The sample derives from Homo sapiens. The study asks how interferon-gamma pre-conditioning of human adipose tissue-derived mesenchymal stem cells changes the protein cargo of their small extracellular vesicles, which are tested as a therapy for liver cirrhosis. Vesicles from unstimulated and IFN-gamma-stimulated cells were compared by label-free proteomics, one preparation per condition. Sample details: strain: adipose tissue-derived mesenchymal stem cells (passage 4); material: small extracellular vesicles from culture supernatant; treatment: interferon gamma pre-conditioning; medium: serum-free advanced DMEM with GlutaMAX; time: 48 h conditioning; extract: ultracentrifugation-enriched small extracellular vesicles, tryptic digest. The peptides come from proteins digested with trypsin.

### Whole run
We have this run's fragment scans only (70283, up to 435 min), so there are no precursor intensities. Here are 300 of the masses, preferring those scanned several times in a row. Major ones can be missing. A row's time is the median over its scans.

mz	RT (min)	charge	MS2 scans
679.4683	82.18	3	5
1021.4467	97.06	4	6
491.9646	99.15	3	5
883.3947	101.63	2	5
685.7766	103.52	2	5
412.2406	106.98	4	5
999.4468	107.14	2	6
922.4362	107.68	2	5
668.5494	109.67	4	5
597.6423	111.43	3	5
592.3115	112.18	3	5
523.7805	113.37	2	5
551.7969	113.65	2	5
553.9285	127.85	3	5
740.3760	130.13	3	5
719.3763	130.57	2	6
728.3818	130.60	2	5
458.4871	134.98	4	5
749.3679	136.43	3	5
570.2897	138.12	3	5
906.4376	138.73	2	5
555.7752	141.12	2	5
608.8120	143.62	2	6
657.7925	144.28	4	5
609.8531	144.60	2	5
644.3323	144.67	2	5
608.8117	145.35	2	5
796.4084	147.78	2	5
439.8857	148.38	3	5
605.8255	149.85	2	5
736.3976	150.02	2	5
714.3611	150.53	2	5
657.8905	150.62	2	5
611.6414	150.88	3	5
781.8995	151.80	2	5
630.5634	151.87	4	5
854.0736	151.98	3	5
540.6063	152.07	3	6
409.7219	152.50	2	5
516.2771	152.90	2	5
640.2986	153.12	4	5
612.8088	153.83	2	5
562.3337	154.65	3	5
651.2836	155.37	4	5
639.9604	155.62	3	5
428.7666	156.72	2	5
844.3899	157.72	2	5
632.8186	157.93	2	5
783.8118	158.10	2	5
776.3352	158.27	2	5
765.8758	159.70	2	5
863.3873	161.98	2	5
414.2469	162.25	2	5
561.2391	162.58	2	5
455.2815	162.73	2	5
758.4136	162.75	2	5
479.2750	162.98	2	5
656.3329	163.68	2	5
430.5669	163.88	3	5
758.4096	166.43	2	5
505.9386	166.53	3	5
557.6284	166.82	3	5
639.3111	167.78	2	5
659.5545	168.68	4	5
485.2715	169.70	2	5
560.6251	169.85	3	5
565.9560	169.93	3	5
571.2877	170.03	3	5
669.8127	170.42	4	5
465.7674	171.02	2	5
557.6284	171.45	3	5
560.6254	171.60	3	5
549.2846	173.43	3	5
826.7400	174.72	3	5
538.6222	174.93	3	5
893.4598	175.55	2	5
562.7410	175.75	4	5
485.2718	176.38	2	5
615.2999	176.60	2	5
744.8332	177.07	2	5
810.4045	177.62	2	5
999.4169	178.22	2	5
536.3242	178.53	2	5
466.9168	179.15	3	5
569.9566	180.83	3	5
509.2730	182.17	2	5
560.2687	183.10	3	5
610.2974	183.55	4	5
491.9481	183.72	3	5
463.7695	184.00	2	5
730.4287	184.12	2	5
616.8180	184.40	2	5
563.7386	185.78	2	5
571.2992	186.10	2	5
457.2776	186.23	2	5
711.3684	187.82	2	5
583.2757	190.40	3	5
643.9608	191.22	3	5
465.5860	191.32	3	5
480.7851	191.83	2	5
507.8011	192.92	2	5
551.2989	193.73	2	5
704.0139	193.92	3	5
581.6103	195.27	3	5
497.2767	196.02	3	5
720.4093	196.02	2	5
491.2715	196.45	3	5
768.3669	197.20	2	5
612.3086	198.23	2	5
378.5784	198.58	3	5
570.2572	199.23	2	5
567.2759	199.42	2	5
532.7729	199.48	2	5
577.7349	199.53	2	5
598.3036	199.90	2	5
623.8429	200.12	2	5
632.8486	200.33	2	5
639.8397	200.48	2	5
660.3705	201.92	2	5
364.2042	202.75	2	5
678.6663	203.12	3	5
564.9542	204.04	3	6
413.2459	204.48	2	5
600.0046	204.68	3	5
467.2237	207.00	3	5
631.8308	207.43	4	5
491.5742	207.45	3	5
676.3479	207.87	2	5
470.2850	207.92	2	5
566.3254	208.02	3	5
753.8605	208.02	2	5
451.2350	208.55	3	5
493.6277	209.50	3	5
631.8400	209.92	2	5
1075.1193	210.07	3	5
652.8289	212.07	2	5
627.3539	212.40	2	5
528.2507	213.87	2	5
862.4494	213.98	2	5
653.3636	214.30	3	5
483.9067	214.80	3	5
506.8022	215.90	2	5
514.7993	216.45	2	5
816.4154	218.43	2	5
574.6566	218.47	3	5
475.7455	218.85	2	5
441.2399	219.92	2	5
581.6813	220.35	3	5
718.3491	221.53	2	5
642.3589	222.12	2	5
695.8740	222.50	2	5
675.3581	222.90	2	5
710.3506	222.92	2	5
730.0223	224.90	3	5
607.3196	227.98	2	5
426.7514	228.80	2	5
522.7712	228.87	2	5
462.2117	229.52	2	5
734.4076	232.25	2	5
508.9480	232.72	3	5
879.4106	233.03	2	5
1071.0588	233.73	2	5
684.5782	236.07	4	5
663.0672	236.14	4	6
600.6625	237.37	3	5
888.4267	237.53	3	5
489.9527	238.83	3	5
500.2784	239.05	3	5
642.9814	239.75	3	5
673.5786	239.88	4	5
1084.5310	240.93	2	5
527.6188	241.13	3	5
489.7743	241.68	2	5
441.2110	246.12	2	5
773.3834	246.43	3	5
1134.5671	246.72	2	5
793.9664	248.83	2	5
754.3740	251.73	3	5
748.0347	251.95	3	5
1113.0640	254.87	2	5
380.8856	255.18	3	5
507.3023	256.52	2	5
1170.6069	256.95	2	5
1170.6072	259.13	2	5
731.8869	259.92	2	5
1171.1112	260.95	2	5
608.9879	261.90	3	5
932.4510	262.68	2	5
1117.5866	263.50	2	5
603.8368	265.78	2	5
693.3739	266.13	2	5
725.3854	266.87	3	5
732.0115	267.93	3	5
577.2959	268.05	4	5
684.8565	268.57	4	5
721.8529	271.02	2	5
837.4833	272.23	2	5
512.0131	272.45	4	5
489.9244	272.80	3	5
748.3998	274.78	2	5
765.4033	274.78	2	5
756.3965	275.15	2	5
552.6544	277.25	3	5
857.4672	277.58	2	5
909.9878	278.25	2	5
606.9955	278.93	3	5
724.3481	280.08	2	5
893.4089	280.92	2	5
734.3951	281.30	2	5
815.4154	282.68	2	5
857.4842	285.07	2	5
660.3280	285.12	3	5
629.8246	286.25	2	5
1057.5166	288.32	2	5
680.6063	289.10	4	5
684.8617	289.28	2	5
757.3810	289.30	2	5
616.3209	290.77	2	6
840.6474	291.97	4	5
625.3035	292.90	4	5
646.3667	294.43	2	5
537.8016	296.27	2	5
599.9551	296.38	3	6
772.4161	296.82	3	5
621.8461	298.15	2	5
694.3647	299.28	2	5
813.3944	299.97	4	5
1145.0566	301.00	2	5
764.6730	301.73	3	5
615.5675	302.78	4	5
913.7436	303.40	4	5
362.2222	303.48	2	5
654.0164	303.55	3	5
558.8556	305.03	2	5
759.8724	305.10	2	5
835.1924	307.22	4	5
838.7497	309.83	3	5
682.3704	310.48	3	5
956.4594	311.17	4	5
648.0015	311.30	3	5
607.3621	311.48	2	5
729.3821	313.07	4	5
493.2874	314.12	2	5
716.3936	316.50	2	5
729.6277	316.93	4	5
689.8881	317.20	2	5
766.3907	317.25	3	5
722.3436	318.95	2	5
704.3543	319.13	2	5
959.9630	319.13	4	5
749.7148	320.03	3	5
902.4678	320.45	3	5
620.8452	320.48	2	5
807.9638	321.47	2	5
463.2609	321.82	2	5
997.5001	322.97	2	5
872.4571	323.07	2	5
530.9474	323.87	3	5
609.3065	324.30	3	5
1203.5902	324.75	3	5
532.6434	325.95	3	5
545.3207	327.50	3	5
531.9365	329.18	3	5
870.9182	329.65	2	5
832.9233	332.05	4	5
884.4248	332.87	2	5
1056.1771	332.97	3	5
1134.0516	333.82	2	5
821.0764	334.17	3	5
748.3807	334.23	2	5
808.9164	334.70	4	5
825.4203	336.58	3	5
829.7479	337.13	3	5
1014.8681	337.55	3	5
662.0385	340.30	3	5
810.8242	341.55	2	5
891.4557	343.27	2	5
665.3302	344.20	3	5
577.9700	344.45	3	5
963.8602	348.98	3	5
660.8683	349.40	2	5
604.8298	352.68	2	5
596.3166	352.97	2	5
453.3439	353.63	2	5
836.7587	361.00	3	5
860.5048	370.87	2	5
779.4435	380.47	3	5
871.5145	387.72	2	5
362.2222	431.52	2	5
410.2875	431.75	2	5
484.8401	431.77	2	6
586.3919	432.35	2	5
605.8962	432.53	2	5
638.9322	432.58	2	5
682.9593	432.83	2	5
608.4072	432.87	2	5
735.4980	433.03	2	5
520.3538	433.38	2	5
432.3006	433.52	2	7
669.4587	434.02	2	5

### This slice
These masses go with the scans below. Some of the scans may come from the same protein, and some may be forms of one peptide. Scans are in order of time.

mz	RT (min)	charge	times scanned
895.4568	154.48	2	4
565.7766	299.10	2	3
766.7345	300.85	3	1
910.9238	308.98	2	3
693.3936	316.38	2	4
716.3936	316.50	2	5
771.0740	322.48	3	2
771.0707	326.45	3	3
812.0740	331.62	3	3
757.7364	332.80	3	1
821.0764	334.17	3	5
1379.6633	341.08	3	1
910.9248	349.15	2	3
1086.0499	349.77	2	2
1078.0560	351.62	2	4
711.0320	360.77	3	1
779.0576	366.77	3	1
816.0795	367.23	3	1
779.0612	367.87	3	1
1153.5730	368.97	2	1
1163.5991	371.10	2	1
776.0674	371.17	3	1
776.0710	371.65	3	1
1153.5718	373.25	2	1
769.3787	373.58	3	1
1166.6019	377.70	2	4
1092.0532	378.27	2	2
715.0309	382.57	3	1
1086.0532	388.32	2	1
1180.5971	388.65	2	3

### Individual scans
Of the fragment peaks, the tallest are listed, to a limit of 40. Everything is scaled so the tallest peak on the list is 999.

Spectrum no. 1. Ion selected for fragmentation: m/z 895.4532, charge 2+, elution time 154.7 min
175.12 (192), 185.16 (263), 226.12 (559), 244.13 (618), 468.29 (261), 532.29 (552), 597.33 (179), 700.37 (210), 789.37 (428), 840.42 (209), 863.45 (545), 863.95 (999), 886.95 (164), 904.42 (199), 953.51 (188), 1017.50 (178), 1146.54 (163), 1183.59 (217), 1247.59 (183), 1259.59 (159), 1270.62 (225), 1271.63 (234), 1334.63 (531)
Assignment: LVDKSTELNEEPLM[+15.9949]R [tentative] / LVDKSTELNEEP[+15.9949]LMR [speculative]
Positional isomers that this scan does not fully resolve.
Source protein: Collagen alpha-3(VI) chain (COL6A3, P12111), if the peptide is right
Explained peaks for the leading candidate:
y1	175.12
y4	532.29
y7	904.42
y8	1017.50
y9	1146.54
y10	1247.59
y11	1334.63
y13 2+	789.37
y4-CH4SO	468.29
y5-CH4SO	597.33
y7-CH4SO	840.42
y10-CH4SO	1183.59
y11-CH4SO	1270.62
a2	185.16
parent-CH4SO 2+	863.45
parent-NH3 2+	886.95
parent-CH4SO 2+ isotope	863.95
y11-CH4SO isotope	1271.63

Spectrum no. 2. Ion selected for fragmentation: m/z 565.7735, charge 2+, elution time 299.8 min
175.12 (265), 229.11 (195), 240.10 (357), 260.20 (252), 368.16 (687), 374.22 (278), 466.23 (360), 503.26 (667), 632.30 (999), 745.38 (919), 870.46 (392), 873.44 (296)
Assignment: EQQLEEAQR [firm]
Source protein: Collagen alpha-3(VI) chain (COL6A3, P12111)
Explained peaks:
y1	175.12
y3	374.22
y4	503.26
y5	632.30
y6	745.38
y7	873.44
b2-H2O	240.10
b3-H2O	368.16

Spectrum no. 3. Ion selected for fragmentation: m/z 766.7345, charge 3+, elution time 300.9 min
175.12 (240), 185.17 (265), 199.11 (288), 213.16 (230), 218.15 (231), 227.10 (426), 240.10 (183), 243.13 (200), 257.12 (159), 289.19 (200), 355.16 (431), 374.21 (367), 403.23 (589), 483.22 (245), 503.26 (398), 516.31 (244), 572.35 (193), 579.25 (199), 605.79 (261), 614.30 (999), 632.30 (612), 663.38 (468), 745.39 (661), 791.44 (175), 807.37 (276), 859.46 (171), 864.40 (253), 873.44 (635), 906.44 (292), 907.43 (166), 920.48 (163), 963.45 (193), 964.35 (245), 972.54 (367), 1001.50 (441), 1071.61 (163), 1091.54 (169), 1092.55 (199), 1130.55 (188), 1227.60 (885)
Relative to scan 2, this peptide measures about 1167.65 Da heavier. The peaks in common include scan 2's y1, y3, y4, y5, y6 and y7.
Assignment: IVVLM[+15.9949]LTGEVPEQQLEEAQR [good]
Source protein: Collagen alpha-3(VI) chain (COL6A3, P12111)
Explained peaks:
y1	175.12
y3	374.21
y4	503.26
y5	632.30
y6	745.39
y7	873.44
y8	1001.50
y9	1130.55
y10	1227.60
y10 2+	614.30
b2	213.16
b5	572.35
b9	972.54
b10	1071.61
y10-NH3 2+	605.79
a2	185.17
int. PE-CO	199.11
int. PE	227.10
int. LE	243.13
int. QQ	257.12
int. PEQ	355.16
int. PEQQ	483.22

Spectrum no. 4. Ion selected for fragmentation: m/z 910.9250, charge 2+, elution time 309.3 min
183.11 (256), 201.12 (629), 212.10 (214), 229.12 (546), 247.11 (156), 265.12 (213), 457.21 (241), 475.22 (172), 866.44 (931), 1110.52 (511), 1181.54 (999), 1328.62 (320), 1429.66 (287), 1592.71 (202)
Assignment: EVYTFAS[+27.9949]EPNDVFFK [tentative]
Source protein: Collagen alpha-3(VI) chain (COL6A3, P12111), if the peptide is right
Explained peaks:
y7	866.44
y9	1110.52
y10	1181.54
y11	1328.62
y12	1429.66
y13	1592.71
b2	229.12
b4-H2O	475.22
a2	201.12
int. PN	212.10
int. YT-H2O	247.11
int. YT	265.12

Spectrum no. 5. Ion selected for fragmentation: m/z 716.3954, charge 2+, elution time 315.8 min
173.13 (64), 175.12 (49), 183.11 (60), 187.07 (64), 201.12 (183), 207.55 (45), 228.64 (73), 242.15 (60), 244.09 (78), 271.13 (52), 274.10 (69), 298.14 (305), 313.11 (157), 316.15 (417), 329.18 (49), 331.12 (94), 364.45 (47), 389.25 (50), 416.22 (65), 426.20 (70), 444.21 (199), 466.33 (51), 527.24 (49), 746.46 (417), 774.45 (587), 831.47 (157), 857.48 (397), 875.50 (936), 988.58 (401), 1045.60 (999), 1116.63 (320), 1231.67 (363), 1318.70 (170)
Assignment: LSDAGIT[+27.9949]PLFLTR [fair] / LSDAGITPLFLT[+27.9949]R [speculative]
Positional isomers that this scan does not fully resolve.
Source protein: Collagen alpha-3(VI) chain (COL6A3, P12111)
Explained peaks for the leading candidate:
y1	175.12
y3	389.25
y6	746.46
y7	875.50
y8	988.58
y9	1045.60
y10	1116.63
y11	1231.67
y12	1318.70
b2	201.12
b3	316.15
b5	444.21
y7-H2O	857.48
b2-H2O	183.11
b3-H2O	298.14
b5-H2O	426.20
a2	173.13
a5	416.22
int. DA	187.07
int. AGI	242.15
int. DAG	244.09
int. SDA	274.10
int. SDAG	331.12

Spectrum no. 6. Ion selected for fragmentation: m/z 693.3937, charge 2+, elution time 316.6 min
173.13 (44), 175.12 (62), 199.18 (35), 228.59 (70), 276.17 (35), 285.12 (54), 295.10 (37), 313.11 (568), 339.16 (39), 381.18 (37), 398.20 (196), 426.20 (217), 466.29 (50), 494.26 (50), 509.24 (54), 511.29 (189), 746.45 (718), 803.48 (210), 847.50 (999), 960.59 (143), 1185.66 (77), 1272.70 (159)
Assignment: LSD[-18.0106]AGITPLFLTR [good]
Source protein: Collagen alpha-3(VI) chain (COL6A3, P12111)
Explained peaks:
y1	175.12
y2	276.17
y6	746.45
y7	847.50
y8	960.59
y11	1185.66
y12	1272.70
b5	426.20
a2	173.13
a5	398.20
int. SD[-18.0106]AG	313.11
int. D[-18.0106]AGI	339.16

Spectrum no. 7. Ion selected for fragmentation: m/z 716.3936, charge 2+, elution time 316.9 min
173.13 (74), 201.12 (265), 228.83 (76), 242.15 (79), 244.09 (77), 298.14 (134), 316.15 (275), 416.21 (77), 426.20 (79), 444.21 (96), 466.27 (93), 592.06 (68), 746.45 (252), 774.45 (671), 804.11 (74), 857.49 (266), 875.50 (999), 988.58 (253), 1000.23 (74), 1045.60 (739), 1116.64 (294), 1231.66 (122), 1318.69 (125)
Assignment: LSDAGITPLFLT[+27.9949]R [fair] / LSDAGIT[+27.9949]PLFLTR [speculative]
Positional isomers that this scan does not fully resolve.
Source protein: Collagen alpha-3(VI) chain (COL6A3, P12111)
Explained peaks for the leading candidate:
y6	774.45
y7	875.50
y8	988.58
y9	1045.60
y10	1116.64
y11	1231.66
y12	1318.69
b2	201.12
b3	316.15
b5	444.21
y7-H2O	857.49
b3-H2O	298.14
b5-H2O	426.20
a2	173.13
a5	416.21
int. AGI	242.15
int. DAG	244.09

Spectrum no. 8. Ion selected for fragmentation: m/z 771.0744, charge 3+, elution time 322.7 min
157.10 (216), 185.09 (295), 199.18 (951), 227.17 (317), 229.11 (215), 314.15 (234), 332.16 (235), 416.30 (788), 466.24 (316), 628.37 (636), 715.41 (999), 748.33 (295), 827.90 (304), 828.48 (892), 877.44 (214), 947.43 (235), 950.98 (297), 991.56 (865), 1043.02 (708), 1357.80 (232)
Assignment: LLPSFVS[+27.9949]SENAFYLSPDIRK [speculative] / LLPSFVSS[+27.9949]ENAFYLSPDIRK [speculative]
Positional isomers that this scan does not fully resolve.
Source protein: Collagen alpha-3(VI) chain (COL6A3, P12111), if the peptide is right
Explained peaks for the leading candidate:
y3	416.30
y5	628.37
y6	715.41
y7	828.48
y8	991.56
y14 2+	827.90
y15 2+	877.44
y16 2+	950.98
y18 2+	1043.02
b2	227.17
a2	199.18
int. PS-CO	157.10
int. PS	185.09
int. PSF-H2O	314.15
int. PSF	332.16

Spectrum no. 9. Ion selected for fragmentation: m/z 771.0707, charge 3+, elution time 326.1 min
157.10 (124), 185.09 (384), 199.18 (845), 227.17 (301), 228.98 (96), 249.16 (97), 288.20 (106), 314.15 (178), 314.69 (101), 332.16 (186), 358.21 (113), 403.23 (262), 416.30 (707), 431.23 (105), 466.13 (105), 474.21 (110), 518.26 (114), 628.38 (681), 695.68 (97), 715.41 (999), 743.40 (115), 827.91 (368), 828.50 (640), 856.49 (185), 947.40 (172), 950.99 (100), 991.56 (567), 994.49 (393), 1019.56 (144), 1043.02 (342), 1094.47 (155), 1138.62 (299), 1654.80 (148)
Assignment: LLPSFVS[+27.9949]SENAFYLSPDIRK [tentative] / LLPSFVSS[+27.9949]ENAFYLSPDIRK [tentative]
Positional isomers that this scan does not fully resolve.
Source protein: Collagen alpha-3(VI) chain (COL6A3, P12111)
Explained peaks for the leading candidate:
y3	416.30
y5	628.38
y5 2+	314.69
y6	715.41
y6 2+	358.21
y7	828.50
y8	991.56
y9	1138.62
y14	1654.80
y14 2+	827.91
y16 2+	950.99
y17 2+	994.49
y18 2+	1043.02
y18 3+	695.68
b2	227.17
a2	199.18
int. PS-CO	157.10
int. PS	185.09
int. PSF-H2O	314.15
int. PSF	332.16
int. PSFV	431.23

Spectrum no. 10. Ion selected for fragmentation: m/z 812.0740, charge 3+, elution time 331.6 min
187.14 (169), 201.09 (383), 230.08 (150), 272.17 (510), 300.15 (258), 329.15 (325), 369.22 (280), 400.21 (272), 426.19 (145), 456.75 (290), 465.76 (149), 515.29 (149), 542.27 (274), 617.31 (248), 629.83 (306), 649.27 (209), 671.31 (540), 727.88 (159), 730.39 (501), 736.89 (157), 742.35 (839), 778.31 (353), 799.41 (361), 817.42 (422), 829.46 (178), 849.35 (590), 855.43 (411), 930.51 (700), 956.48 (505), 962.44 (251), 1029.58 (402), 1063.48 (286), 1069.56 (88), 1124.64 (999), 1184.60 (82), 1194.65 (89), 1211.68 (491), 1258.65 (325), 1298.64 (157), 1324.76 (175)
Assignment: M[+15.9949]RDVVLSIVNDLTIAESNC[+57.0215]P[+15.9949]R [tentative]
Source protein: Collagen alpha-3(VI) chain (COL6A3, P12111), if the peptide is right
Explained peaks:
y5	649.27
y6	778.31
y7	849.35
y8	962.44
y9	1063.48
b5	617.31
b6	730.39
b7	817.42
b8	930.51
b8 2+	465.76
b9	1029.58
b9 2+	515.29
b11	1258.65
b11 2+	629.83
b13 2+	736.89
b3-H2O 2+	201.09
b5-H2O 2+	300.15
b7-H2O	799.41
b7-H2O 2+	400.21
b8-H2O 2+	456.75
b11-CH4SO	1194.65
b13-H2O 2+	727.88
int. ND	230.08
int. VND	329.15

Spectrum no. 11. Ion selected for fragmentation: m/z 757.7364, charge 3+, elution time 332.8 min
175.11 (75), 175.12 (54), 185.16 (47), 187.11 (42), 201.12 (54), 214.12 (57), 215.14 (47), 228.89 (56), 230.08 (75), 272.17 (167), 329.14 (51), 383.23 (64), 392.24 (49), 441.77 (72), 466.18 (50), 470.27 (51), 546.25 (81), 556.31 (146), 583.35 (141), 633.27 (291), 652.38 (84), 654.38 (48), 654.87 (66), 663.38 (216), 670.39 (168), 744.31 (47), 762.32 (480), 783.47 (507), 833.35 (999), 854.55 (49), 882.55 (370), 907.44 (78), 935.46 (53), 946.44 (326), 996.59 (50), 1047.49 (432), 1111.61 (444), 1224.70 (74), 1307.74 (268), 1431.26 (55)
Assignment: RDVVLSIVNDLTIAESNC[+57.0215]PR [firm]
Source protein: Collagen alpha-3(VI) chain (COL6A3, P12111)
Explained peaks:
y1	175.12
y2	272.17
y4	546.25
y5	633.27
y6	762.32
y7	833.35
y8	946.44
y9	1047.49
b4	470.27
b5	583.35
b6	670.39
b7	783.47
b7 2+	392.24
b8	882.55
b8 2+	441.77
b9	996.59
b10	1111.61
b10 2+	556.31
b11	1224.70
b12 2+	663.38
y6-H2O	744.31
b6-H2O	652.38
b7-H2O 2+	383.23
b12-H2O	1307.74
b12-H2O 2+	654.38
b12-NH3 2+	654.87
a8	854.55
int. LS	201.12
int. VN	214.12
int. LT	215.14
int. ND	230.08
int. VND	329.14

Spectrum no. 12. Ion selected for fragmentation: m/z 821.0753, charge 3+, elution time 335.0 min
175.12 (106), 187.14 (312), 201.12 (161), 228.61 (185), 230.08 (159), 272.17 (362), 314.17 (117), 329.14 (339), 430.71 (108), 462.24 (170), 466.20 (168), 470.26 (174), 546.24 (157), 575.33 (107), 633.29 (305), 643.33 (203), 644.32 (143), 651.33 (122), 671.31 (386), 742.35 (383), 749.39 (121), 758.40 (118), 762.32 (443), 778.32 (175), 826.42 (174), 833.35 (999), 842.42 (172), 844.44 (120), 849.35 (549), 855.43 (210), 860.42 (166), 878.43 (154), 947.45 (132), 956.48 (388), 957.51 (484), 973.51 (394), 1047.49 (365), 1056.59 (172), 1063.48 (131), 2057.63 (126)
Compared with scan 11, this peptide measures about 190.02 Da heavier. The peaks in common include scan 11's y1, y2, y4, y5, y6, y7 and y9. Moved by the same mass, divided by the ion's charge: scan 11's b10 2+ to 651.33 (b11 2+ here).
Assignment: [+43.0058]-M[+15.9949]RDVVLSIVNDLTIAESNC[+57.0215]PR [fair]
Source protein: Collagen alpha-3(VI) chain (COL6A3, P12111), if the peptide is right
Explained peaks:
y1	175.12
y2	272.17
y4	546.24
y5	633.29
y6	762.32
y7	833.35
y9	1047.49
b7	860.42
b7 2+	430.71
b8	973.51
b11 2+	651.33
b13 2+	758.40
b2-H2O	329.14
b7-H2O	842.42
b8-NH3	956.48
b13-H2O 2+	749.39
int. LS	201.12
int. ND	230.08
int. DVV	314.17

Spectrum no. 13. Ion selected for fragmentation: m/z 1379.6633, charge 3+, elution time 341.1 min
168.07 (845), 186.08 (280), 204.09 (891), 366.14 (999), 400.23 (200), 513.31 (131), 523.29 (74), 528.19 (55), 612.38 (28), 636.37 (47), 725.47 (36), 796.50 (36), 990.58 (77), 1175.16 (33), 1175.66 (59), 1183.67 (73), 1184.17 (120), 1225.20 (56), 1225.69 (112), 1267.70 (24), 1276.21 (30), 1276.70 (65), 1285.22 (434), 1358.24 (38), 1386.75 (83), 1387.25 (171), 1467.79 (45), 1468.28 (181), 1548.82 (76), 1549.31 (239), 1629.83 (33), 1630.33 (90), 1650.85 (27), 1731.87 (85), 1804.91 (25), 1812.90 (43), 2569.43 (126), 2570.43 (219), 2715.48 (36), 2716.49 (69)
Assignment: unknown

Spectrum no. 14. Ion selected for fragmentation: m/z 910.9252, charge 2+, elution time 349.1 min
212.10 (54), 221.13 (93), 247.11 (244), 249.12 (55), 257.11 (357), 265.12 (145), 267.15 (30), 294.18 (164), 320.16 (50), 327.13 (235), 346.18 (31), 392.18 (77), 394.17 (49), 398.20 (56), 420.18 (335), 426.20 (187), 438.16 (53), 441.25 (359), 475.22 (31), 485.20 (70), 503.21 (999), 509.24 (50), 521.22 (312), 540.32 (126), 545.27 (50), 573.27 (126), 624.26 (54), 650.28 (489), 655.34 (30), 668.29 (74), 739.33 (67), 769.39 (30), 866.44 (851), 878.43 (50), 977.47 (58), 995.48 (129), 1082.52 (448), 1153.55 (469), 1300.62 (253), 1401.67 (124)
Assignment: [+27.9949]-EVYTFASEPNDVFFK [good]
Source protein: Collagen alpha-3(VI) chain (COL6A3, P12111)
Explained peaks:
y2	294.18
y3	441.25
y4	540.32
y5	655.34
y6	769.39
y7	866.44
y8	995.48
y9	1082.52
y10	1153.55
y11	1300.62
y12	1401.67
b2	257.11
b3	420.18
b4	521.22
b5	668.29
b6	739.33
y8-H2O	977.47
b4-H2O	503.21
b5-H2O	650.28
a3	392.18
int. PN	212.10
int. TF-CO	221.13
int. YT-H2O	247.11
int. TF	249.12
int. YT	265.12
int. TFA	320.16
int. PND	327.13
int. PNDV	426.20
int. DVFF	509.24
int. PNDVF	573.27

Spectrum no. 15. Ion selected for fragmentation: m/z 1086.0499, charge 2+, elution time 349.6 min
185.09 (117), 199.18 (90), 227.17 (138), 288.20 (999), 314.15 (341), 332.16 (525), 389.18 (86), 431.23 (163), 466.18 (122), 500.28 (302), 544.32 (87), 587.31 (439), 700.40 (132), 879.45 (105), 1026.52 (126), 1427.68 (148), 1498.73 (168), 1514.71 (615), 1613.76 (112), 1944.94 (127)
Assignment: unassigned

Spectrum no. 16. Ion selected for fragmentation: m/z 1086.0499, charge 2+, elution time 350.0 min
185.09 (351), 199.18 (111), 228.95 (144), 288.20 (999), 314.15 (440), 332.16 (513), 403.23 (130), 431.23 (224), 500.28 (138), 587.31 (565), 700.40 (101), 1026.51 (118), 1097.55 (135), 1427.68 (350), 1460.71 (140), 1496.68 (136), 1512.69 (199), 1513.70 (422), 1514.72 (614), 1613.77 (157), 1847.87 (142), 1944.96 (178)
Assignment: not identified

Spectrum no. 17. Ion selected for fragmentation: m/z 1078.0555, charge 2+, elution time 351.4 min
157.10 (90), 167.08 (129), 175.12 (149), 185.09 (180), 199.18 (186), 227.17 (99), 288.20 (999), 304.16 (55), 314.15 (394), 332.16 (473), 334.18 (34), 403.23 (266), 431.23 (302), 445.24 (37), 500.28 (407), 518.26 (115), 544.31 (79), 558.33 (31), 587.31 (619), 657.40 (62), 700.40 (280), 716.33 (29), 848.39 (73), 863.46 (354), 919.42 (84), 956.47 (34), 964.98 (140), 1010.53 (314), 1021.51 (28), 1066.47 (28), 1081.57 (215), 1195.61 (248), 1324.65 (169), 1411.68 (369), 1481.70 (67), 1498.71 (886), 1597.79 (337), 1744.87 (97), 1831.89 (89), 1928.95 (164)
Assignment: LLPSFVSSENAFYLSPDIR [firm]
Source protein: Collagen alpha-3(VI) chain (COL6A3, P12111)
Explained peaks:
y1	175.12
y2	288.20
y3	403.23
y4	500.28
y5	587.31
y6	700.40
y7	863.46
y8	1010.53
y9	1081.57
y10	1195.61
y11	1324.65
y12	1411.68
y13	1498.71
y14	1597.79
y15	1744.87
y16	1831.89
y17	1928.95
y17 2+	964.98
y18 2+	1021.51
b2	227.17
b5	558.33
b6	657.40
y13-NH3	1481.70
y17-NH3 2+	956.47
a2	199.18
int. PS-CO	157.10
int. PS-H2O	167.08
int. PS	185.09
int. PSF-H2O	314.15
int. PSF	332.16
int. SFV	334.18
int. PSFV	431.23
int. LPSF	445.24
int. PSFVS	518.26

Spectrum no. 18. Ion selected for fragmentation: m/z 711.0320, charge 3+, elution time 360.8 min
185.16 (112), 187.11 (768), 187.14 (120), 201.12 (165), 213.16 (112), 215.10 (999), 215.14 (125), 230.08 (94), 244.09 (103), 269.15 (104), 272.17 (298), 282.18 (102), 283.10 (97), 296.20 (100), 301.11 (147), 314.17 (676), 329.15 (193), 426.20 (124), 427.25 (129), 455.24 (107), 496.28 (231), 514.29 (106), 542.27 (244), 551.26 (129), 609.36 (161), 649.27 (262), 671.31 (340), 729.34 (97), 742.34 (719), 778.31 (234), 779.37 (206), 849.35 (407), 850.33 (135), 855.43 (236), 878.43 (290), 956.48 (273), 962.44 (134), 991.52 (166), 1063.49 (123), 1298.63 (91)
Assignment: DVVLSIVNDLTIAESNC[+57.0215]P[+15.9949]R [tentative]
Source protein: Collagen alpha-3(VI) chain (COL6A3, P12111), if the peptide is right
Explained peaks:
y5	649.27
y6	778.31
y7	849.35
y8	962.44
y9	1063.49
b2	215.10
b3	314.17
b4	427.25
b5	514.29
b5-H2O	496.28
b6-H2O	609.36
a2	187.11
int. VL-CO	185.16
int. LT-CO	187.14
int. LS	201.12
int. VL	213.16
int. LT	215.14
int. ND	230.08
int. VND	329.15

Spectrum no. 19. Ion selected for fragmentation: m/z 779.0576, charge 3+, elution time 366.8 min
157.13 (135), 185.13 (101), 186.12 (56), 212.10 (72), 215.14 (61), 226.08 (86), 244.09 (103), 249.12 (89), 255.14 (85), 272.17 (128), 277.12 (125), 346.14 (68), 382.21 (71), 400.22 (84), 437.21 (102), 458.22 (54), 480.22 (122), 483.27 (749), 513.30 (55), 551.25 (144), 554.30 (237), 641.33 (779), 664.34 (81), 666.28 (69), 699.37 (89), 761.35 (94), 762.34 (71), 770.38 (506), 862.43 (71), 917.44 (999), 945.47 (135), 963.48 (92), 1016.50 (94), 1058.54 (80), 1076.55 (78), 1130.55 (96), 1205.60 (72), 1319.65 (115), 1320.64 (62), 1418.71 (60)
Assignment: ALGSAIE[+57.0215]YTIENVFESAPNPR [good]
Source protein: Collagen alpha-3(VI) chain (COL6A3, P12111)
Explained peaks:
y2	272.17
y4	483.27
y5	554.30
y6	641.33
y7	770.38
y8	917.44
y9	1016.50
y10	1130.55
b2	185.13
b5	400.22
b6	513.30
b7	699.37
b8	862.43
b9	963.48
b10	1076.55
b11	1205.60
b12	1319.65
b13	1418.71
y2-NH3	255.14
b5-H2O	382.21
b9-H2O	945.47
b10-H2O	1058.54
a2	157.13
int. PN	212.10
int. TI	215.14
int. EN-H2O	226.08
int. EN	244.09
int. FE-CO	249.12
int. FE	277.12
int. SAIE[+57.0215]	458.22

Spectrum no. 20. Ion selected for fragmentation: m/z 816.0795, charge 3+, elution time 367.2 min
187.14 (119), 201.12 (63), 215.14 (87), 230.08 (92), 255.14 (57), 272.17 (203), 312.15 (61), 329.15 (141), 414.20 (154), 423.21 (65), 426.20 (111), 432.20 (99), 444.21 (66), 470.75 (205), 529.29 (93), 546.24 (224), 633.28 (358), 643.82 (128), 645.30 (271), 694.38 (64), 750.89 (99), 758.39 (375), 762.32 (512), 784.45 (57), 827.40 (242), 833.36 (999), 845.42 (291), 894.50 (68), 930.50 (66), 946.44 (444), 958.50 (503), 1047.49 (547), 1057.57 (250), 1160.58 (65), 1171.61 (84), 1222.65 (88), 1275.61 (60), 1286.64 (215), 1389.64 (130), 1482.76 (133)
Relative to scan 11, this peptide measures about 175.03 Da heavier. Shared peaks include that scan's y2, y5, y6, y7, y8 and y9. Moved by the same mass: scan 11's b4 to 645.30 (b5 here), b5 to 758.39 (b6 here), b6 to 845.42 (b7 here), b7 to 958.50 (b8 here), b8 to 1057.57 (b9 here).
Assignment: [+27.9949]-M[+15.9949]RDVVLSIVNDLTIAESNC[+57.0215]PR [fair]
Source protein: Collagen alpha-3(VI) chain (COL6A3, P12111), if the peptide is right
Explained peaks:
y2	272.17
y3	432.20
y5	633.28
y6	762.32
y7	833.36
y8	946.44
y9	1047.49
y10	1160.58
y12	1389.64
b4	546.24
b5	645.30
b6	758.39
b7	845.42
b7 2+	423.21
b8	958.50
b9	1057.57
b9 2+	529.29
b10	1171.61
b11	1286.64
b11 2+	643.82
b13 2+	750.89
y2-NH3	255.14
b6-CH4SO	694.38
b7-H2O	827.40
b7-H2O 2+	414.20
b8-CH4SO	894.50
b8-H2O 2+	470.75
b13-H2O	1482.76
int. LT-CO	187.14
int. LS	201.12
int. LT	215.14
int. ND	230.08
int. VND	329.15
int. NDLT	444.21

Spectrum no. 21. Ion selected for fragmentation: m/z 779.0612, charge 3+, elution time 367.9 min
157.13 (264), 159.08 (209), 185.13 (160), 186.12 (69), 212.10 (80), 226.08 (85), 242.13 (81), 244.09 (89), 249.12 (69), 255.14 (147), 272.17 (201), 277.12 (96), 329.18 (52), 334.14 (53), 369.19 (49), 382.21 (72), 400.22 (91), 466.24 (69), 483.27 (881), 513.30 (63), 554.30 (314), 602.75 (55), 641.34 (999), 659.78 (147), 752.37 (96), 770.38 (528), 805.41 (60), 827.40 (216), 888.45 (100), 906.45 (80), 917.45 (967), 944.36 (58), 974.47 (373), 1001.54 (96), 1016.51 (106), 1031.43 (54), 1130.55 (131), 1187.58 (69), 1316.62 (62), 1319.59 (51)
Assignment: none found

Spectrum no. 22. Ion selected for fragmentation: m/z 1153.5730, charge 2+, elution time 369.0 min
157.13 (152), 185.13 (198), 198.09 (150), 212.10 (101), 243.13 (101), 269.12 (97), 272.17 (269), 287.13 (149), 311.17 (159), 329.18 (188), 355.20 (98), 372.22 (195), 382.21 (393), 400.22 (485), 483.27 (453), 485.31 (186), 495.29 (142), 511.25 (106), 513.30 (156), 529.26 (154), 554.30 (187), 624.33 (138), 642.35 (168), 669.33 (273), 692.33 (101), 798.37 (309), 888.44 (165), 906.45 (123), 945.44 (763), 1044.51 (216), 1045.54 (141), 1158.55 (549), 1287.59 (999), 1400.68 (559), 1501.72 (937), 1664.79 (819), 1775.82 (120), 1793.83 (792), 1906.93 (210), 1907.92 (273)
Compared with scan 19, this peptide measures about 29.02 Da lighter. The peaks in common include scan 19's b2, b5, b6, y2, y4 and y5.
Assignment: ALGSAIEYTIENVFES[+27.9949]APNPR [good]
Source protein: Collagen alpha-3(VI) chain (COL6A3, P12111)
Explained peaks:
y2	272.17
y4	483.27
y5	554.30
y6	669.33
y7	798.37
y8	945.44
y9	1044.51
y10	1158.55
y11	1287.59
y12	1400.68
y13	1501.72
y14	1664.79
y15	1793.83
y16	1906.93
b2	185.13
b4	329.18
b5	400.22
b6	513.30
b7	642.35
b9	906.45
y12-NH3 2+	692.33
y15-H2O	1775.82
b4-H2O	311.17
b5-H2O	382.21
b6-H2O	495.29
b7-H2O	624.33
b9-H2O	888.44
a2	157.13
a5	372.22
a6	485.31
int. PN	212.10
int. IE	243.13
y16 isotope	1907.92

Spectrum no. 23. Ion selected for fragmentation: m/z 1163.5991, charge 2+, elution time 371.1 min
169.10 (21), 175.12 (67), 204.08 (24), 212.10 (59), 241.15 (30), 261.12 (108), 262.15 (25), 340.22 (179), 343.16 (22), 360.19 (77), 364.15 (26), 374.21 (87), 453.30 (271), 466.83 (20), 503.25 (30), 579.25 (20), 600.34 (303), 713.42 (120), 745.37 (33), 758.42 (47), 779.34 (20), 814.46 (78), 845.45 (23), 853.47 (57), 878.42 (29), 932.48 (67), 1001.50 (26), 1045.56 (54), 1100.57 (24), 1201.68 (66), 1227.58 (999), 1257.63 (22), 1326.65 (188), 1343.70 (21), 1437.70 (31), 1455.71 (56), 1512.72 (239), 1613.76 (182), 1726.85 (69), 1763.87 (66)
Compared with scan 3, this peptide measures about 28.00 Da heavier. Shared peaks include scan 3's y1, y3, y4, y6, y8 and y10. Moved by the same mass: scan 3's b5 to 600.34.
Assignment: [+27.9949]-IVVLM[+15.9949]LTGEVPEQQLEEAQR [good]
Source protein: Collagen alpha-3(VI) chain (COL6A3, P12111)
Explained peaks:
y1	175.12
y3	374.21
y4	503.25
y6	745.37
y8	1001.50
y10	1227.58
y11	1326.65
y12	1455.71
y13	1512.72
y14	1613.76
y15	1726.85
b2	241.15
b3	340.22
b4	453.30
b5	600.34
b6	713.42
b7	814.46
y12-H2O	1437.70
b8-H2O	853.47
int. LM[+15.9949]	261.12
int. VLM[+15.9949]	360.19

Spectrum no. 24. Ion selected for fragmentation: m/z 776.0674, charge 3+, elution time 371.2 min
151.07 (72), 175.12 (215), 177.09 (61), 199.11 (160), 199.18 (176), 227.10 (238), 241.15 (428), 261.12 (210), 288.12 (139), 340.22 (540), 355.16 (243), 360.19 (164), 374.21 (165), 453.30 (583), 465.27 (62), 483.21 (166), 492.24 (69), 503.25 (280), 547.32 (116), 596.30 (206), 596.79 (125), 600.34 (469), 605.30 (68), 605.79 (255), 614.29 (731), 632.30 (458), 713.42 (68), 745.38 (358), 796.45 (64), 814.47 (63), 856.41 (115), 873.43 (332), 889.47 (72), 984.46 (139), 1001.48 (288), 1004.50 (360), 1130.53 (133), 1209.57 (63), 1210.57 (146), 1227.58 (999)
Same neutral mass as scan 23, at another charge and at about the same time. Shared peaks include that scan's b6, b7, y1, y3, y4, y6, y8 and y10.
Assignment: [+27.9949]-IVVLM[+15.9949]LTGEVPEQQLEEAQR [good]
Source protein: Collagen alpha-3(VI) chain (COL6A3, P12111)
Explained peaks:
y1	175.12
y3	374.21
y4	503.25
y5	632.30
y6	745.38
y7	873.43
y8	1001.48
y9	1130.53
y10	1227.58
y10 2+	614.29
b2	241.15
b3	340.22
b4	453.30
b5	600.34
b6	713.42
b7	814.47
y7-NH3	856.41
y8-NH3	984.46
y8-H2O 2+	492.24
y10-H2O	1209.57
y10-H2O 2+	605.30
y10-NH3 2+	605.79
b7-H2O	796.45
int. PE-CO	199.11
int. PE	227.10
int. LM[+15.9949]	261.12
int. TGE	288.12
int. PEQ	355.16
int. VLM[+15.9949]	360.19
int. PEQQ	483.21
int. PEQQL	596.30

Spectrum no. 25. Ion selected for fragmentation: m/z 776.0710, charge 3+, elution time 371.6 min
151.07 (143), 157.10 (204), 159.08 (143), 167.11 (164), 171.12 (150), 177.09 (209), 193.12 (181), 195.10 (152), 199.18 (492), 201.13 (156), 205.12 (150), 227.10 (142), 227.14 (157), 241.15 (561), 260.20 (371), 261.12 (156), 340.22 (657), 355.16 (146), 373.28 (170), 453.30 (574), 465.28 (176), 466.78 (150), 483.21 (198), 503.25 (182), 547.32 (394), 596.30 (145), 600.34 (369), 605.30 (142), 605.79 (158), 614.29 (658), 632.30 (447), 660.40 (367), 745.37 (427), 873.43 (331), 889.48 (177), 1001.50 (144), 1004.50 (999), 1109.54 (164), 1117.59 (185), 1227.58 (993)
The same neutral mass as scan 23, in a different charge state. Shared peaks include that scan's b2, b3, b4, b5, y4, y6, y8 and y10.
Assignment: [+27.9949]-IVVLM[+15.9949]LTGEVPEQQLEEAQR [good]
Source protein: Collagen alpha-3(VI) chain (COL6A3, P12111)
Explained peaks:
y4	503.25
y5	632.30
y6	745.37
y7	873.43
y8	1001.50
y10	1227.58
y10 2+	614.29
b2	241.15
b3	340.22
b4	453.30
b5	600.34
y10-H2O 2+	605.30
y10-NH3 2+	605.79
int. PE	227.10
int. LM[+15.9949]	261.12
int. PEQ	355.16
int. PEQQ	483.21
int. PEQQL	596.30

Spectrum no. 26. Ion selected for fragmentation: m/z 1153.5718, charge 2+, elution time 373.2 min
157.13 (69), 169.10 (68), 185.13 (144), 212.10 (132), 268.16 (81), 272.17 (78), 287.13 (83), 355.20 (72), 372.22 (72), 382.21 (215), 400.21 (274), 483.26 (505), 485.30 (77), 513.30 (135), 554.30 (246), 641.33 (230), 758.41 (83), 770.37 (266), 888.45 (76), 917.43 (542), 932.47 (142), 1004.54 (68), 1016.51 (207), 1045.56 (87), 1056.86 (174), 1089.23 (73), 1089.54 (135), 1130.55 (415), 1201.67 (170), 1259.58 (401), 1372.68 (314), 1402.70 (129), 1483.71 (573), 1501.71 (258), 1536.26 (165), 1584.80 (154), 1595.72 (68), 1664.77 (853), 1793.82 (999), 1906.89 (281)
The same precursor as scan 22, but 4 min later. A modification may sit on another residue here, which would move the fragments between the two sites. Recurring here: scan 22's b6, y2, y4, y5, y13, y14, y15 and y16.
Assignment: ALGSAIEYT[+27.9949]IENVFESAPNPR [good]
Source protein: Collagen alpha-3(VI) chain (COL6A3, P12111)
Explained peaks:
y2	272.17
y4	483.26
y5	554.30
y6	641.33
y7	770.37
y8	917.43
y9	1016.51
y10	1130.55
y11	1259.58
y12	1372.68
y13	1501.71
y14	1664.77
y15	1793.82
y16	1906.89
b2	185.13
b5	400.21
b6	513.30
y13-H2O	1483.71
b5-H2O	382.21
a2	157.13
a5	372.22
a6	485.30
int. AP	169.10
int. PN	212.10

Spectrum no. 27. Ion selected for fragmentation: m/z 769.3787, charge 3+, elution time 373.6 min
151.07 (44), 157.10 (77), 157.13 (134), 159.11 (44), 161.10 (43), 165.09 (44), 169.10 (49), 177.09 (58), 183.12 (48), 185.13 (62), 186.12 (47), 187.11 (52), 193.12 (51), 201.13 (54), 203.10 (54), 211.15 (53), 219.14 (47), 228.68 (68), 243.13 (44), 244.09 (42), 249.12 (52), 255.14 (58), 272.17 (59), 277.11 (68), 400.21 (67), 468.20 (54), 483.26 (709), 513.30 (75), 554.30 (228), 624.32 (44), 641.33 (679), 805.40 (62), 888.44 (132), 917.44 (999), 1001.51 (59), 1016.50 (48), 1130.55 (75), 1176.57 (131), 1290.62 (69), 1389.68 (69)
Assignment: ALGSAIEYT[+27.9949]IENVFESAPNPR [speculative]
Source protein: Collagen alpha-3(VI) chain (COL6A3, P12111), if the peptide is right
Explained peaks:
y2	272.17
y4	483.26
y5	554.30
y6	641.33
y8	917.44
y9	1016.50
y10	1130.55
b2	185.13
b5	400.21
b6	513.30
b8	805.40
b11	1176.57
b12	1290.62
b13	1389.68
y2-NH3	255.14
a2	157.13
int. IE	243.13
int. EN	244.09
int. FE-CO	249.12
int. FE	277.11

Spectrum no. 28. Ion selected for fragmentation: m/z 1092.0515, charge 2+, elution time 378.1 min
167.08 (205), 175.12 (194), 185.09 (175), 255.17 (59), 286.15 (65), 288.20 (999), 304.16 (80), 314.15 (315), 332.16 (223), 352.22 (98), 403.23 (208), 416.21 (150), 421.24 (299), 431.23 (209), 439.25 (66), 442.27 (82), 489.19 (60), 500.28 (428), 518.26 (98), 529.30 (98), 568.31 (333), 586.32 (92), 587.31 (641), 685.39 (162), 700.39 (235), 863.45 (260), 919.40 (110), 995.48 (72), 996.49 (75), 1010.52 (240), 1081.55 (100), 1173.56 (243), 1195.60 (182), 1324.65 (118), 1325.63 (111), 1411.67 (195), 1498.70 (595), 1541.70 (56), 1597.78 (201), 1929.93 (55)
Compared with scan 17, the neutral mass is about 27.99 Da heavier. Shared peaks include that scan's y7, y8, y9, y10, y11, y12, y13 and y14. Moved by the same mass: scan 17's b2 to 255.17, b5 to 586.32, b6 to 685.39.
Assignment: [+27.9949]-LLPSFVSSENAFYLSPDIR [good]
Source protein: Collagen alpha-3(VI) chain (COL6A3, P12111)
Explained peaks:
y1	175.12
y2	288.20
y3	403.23
y4	500.28
y5	587.31
y6	700.39
y7	863.45
y8	1010.52
y9	1081.55
y10	1195.60
y11	1324.65
y12	1411.67
y13	1498.70
y14	1597.78
b2	255.17
b3	352.22
b4	439.25
b5	586.32
b6	685.39
b11	1173.56
b4-H2O	421.24
b5-H2O	568.31
int. PS-H2O	167.08
int. PS	185.09
int. PSF-H2O	314.15
int. PSF	332.16
int. PSFV	431.23
int. PSFVS	518.26

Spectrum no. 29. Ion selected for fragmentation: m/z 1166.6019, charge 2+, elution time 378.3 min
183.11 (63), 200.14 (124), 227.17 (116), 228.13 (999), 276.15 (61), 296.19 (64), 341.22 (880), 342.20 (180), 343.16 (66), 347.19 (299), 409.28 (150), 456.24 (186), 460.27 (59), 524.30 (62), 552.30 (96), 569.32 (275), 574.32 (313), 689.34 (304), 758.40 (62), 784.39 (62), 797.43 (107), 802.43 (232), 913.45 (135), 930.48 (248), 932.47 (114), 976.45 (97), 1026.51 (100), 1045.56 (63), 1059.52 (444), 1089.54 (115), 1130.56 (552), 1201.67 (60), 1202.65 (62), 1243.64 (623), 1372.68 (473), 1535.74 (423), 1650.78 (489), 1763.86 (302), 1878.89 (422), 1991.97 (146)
Assignment: LNLLDLDYELAEQLDNIAEK [firm]
Source protein: Collagen alpha-3(VI) chain (COL6A3, P12111)
Explained peaks:
y2	276.15
y3	347.19
y4	460.27
y5	574.32
y6	689.34
y7	802.43
y8	930.48
y9	1059.52
y10	1130.56
y11	1243.64
y12	1372.68
y13	1535.74
y14	1650.78
y15	1763.86
y16	1878.89
y17	1991.97
b2	228.13
b3	341.22
b5	569.32
b7	797.43
b9	1089.54
y8-NH3	913.45
b5-NH3	552.30
a2	200.14
int. LL	227.17
int. LLD	342.20
int. LDN	343.16
int. NLLD	456.24

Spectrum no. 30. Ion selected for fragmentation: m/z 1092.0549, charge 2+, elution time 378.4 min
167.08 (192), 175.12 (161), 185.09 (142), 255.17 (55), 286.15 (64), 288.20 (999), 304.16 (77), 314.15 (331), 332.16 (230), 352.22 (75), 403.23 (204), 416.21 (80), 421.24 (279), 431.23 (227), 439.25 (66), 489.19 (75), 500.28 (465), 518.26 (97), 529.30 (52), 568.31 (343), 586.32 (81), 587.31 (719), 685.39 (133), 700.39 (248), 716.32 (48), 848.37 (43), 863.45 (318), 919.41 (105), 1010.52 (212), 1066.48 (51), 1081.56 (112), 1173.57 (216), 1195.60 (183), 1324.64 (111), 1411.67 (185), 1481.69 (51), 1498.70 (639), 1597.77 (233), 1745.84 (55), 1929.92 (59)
Same precursor as scan 28 and at about the same time. The peaks in common include scan 28's y7, y8, y9, y10, y11, y12, y13 and y14.
Assignment: [+27.9949]-LLPSFVSSENAFYLSPDIR [good]
Source protein: Collagen alpha-3(VI) chain (COL6A3, P12111)
Explained peaks:
y1	175.12
y2	288.20
y3	403.23
y4	500.28
y5	587.31
y6	700.39
y7	863.45
y8	1010.52
y9	1081.56
y10	1195.60
y11	1324.64
y12	1411.67
y13	1498.70
y14	1597.77
b2	255.17
b3	352.22
b4	439.25
b5	586.32
b6	685.39
b11	1173.57
y13-NH3	1481.69
b4-H2O	421.24
b5-H2O	568.31
int. PS-H2O	167.08
int. PS	185.09
int. PSF-H2O	314.15
int. PSF	332.16
int. PSFV	431.23
int. PSFVS	518.26

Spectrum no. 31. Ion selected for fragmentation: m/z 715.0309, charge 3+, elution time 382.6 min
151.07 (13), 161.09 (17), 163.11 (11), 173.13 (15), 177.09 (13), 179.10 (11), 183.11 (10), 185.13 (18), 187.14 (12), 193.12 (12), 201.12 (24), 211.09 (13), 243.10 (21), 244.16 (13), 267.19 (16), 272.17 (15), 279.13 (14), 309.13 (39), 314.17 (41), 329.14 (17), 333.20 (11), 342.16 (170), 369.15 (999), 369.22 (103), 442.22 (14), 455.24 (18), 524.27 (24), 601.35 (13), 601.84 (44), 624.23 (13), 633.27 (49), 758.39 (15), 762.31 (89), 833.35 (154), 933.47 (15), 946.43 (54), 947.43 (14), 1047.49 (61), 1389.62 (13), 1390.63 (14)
Relative to scan 11, this peptide measures about 128.12 Da lighter. The peaks in common include that scan's y2, y5, y6, y7, y8 and y9. Moved by the same mass: that scan's b4 to 342.16 (b3 here), b5 to 455.24 (b4 here).
Assignment: [+27.9949]-DVVLSIVNDLTIAESNC[+57.0215]PR [good]
Source protein: Collagen alpha-3(VI) chain (COL6A3, P12111)
Explained peaks:
y2	272.17
y5	633.27
y6	762.31
y7	833.35
y8	946.43
y9	1047.49
y12	1389.62
b2	243.10
b3	342.16
b4	455.24
b5-H2O	524.27
a3	314.17
int. VND	329.14
int. IVND	442.22
y12 isotope	1390.63

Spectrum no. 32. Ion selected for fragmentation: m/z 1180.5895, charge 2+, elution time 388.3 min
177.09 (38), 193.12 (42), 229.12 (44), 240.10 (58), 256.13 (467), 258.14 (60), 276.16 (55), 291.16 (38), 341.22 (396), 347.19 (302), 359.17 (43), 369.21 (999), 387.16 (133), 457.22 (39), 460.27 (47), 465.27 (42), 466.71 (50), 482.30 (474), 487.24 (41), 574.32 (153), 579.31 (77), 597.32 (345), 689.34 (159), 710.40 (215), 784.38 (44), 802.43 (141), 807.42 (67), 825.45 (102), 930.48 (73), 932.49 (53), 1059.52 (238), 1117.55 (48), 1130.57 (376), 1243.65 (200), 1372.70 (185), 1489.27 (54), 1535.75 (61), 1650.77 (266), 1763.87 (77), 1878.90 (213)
Relative to scan 29, this peptide measures about 27.98 Da heavier. The peaks in common include that scan's y9, y10, y11, y12, y13, y14, y15 and y16.
Assignment: [+27.9949]-LNLLDLDYELAEQLDNIAEK [good]
Source protein: Collagen alpha-3(VI) chain (COL6A3, P12111)
Explained peaks:
y2	276.16
y3	347.19
y4	460.27
y5	574.32
y6	689.34
y7	802.43
y8	930.48
y9	1059.52
y10	1130.57
y11	1243.65
y12	1372.70
y13	1535.75
y14	1650.77
y15	1763.87
y16	1878.90
b2	256.13
b3	369.21
b4	482.30
b5	597.32
b6	710.40
b7	825.45
b9	1117.55
y2-H2O	258.14
b4-NH3	465.27
b5-H2O	579.31
b7-H2O	807.42
a3	341.22
int. LD	229.12
int. LDLD	457.22

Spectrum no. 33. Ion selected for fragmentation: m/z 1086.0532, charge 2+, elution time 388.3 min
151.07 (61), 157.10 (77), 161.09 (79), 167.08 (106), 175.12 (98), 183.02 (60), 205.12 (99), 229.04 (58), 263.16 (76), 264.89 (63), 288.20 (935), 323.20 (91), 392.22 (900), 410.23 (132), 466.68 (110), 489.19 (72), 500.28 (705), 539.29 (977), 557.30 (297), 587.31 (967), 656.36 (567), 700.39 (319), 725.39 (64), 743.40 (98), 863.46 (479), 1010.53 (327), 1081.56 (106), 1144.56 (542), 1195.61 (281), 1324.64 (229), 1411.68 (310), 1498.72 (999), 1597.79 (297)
Relative to scan 17, the neutral mass is about 16.00 Da heavier. Shared peaks include that scan's y7, y8, y9, y10, y11, y12, y13 and y14.
Assignment: LLP[+15.9949]SFVSSENAFYLSPDIR [fair]
Source protein: Collagen alpha-3(VI) chain (COL6A3, P12111), if the peptide is right
Explained peaks:
y1	175.12
y2	288.20
y4	500.28
y5	587.31
y6	700.39
y7	863.46
y8	1010.53
y9	1081.56
y10	1195.61
y11	1324.64
y12	1411.68
y13	1498.72
y14	1597.79
b11-NH3	1144.56

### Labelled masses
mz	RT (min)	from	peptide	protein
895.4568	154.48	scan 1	LVDKSTELNEEPLM[+15.9949]R (uncertain)	COL6A3, if the peptide is right
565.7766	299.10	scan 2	EQQLEEAQR	COL6A3
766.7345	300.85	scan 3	IVVLM[+15.9949]LTGEVPEQQLEEAQR	COL6A3
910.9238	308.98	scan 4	EVYTFAS[+27.9949]EPNDVFFK (only a guess)	COL6A3, if the peptide is right
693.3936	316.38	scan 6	LSD[-18.0106]AGITPLFLTR	COL6A3
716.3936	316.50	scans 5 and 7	LSDAGIT[+27.9949]PLFLTR (site uncertain)	COL6A3
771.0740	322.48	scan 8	LLPSFVS[+27.9949]SENAFYLSPDIRK (only a guess)	COL6A3, if the peptide is right
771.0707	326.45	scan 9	LLPSFVS[+27.9949]SENAFYLSPDIRK (site uncertain)	COL6A3
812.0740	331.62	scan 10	M[+15.9949]RDVVLSIVNDLTIAESNC[+57.0215]P[+15.9949]R (only a guess)	COL6A3, if the peptide is right
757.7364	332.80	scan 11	RDVVLSIVNDLTIAESNC[+57.0215]PR	COL6A3
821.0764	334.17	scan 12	[+43.0058]-M[+15.9949]RDVVLSIVNDLTIAESNC[+57.0215]PR (uncertain)	COL6A3, if the peptide is right
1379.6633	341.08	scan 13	no label	-
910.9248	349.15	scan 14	[+27.9949]-EVYTFASEPNDVFFK	COL6A3
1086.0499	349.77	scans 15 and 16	no label	-
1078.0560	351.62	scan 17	LLPSFVSSENAFYLSPDIR	COL6A3
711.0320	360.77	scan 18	DVVLSIVNDLTIAESNC[+57.0215]P[+15.9949]R (only a guess)	COL6A3, if the peptide is right
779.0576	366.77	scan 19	ALGSAIE[+57.0215]YTIENVFESAPNPR	COL6A3
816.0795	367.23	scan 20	[+27.9949]-M[+15.9949]RDVVLSIVNDLTIAESNC[+57.0215]PR (uncertain)	COL6A3, if the peptide is right
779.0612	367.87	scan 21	no label	-
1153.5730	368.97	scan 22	ALGSAIEYTIENVFES[+27.9949]APNPR	COL6A3
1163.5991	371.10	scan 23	[+27.9949]-IVVLM[+15.9949]LTGEVPEQQLEEAQR	COL6A3
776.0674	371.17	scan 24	[+27.9949]-IVVLM[+15.9949]LTGEVPEQQLEEAQR	COL6A3
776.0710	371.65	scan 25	[+27.9949]-IVVLM[+15.9949]LTGEVPEQQLEEAQR	COL6A3
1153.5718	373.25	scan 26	ALGSAIEYT[+27.9949]IENVFESAPNPR	COL6A3
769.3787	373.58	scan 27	ALGSAIEYT[+27.9949]IENVFESAPNPR (only a guess)	COL6A3, if the peptide is right
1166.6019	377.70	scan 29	LNLLDLDYELAEQLDNIAEK	COL6A3
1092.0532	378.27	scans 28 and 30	[+27.9949]-LLPSFVSSENAFYLSPDIR	COL6A3
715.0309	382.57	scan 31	[+27.9949]-DVVLSIVNDLTIAESNC[+57.0215]PR	COL6A3
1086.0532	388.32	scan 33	LLP[+15.9949]SFVSSENAFYLSPDIR (uncertain)	COL6A3, if the peptide is right
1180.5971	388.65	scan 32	[+27.9949]-LNLLDLDYELAEQLDNIAEK	COL6A3

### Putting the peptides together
- Scans 2, 3, 5, 6, 7, 9, 11, 14, 17, 19, 22, 23, 24, 25, 26, 28, 29, 30, 31 and 32: 10 peptides of Collagen alpha-3(VI) chain (COL6A3, P12111). These scans cover residues 2008-2027, 2422-2441, 2533-2545, 2714-2734, 2738-2757, 2782-2796 and 2815-2834 of its 3177 residues. Scans 1, 4, 8, 10, 12, 18, 20, 27 and 33 may belong here too.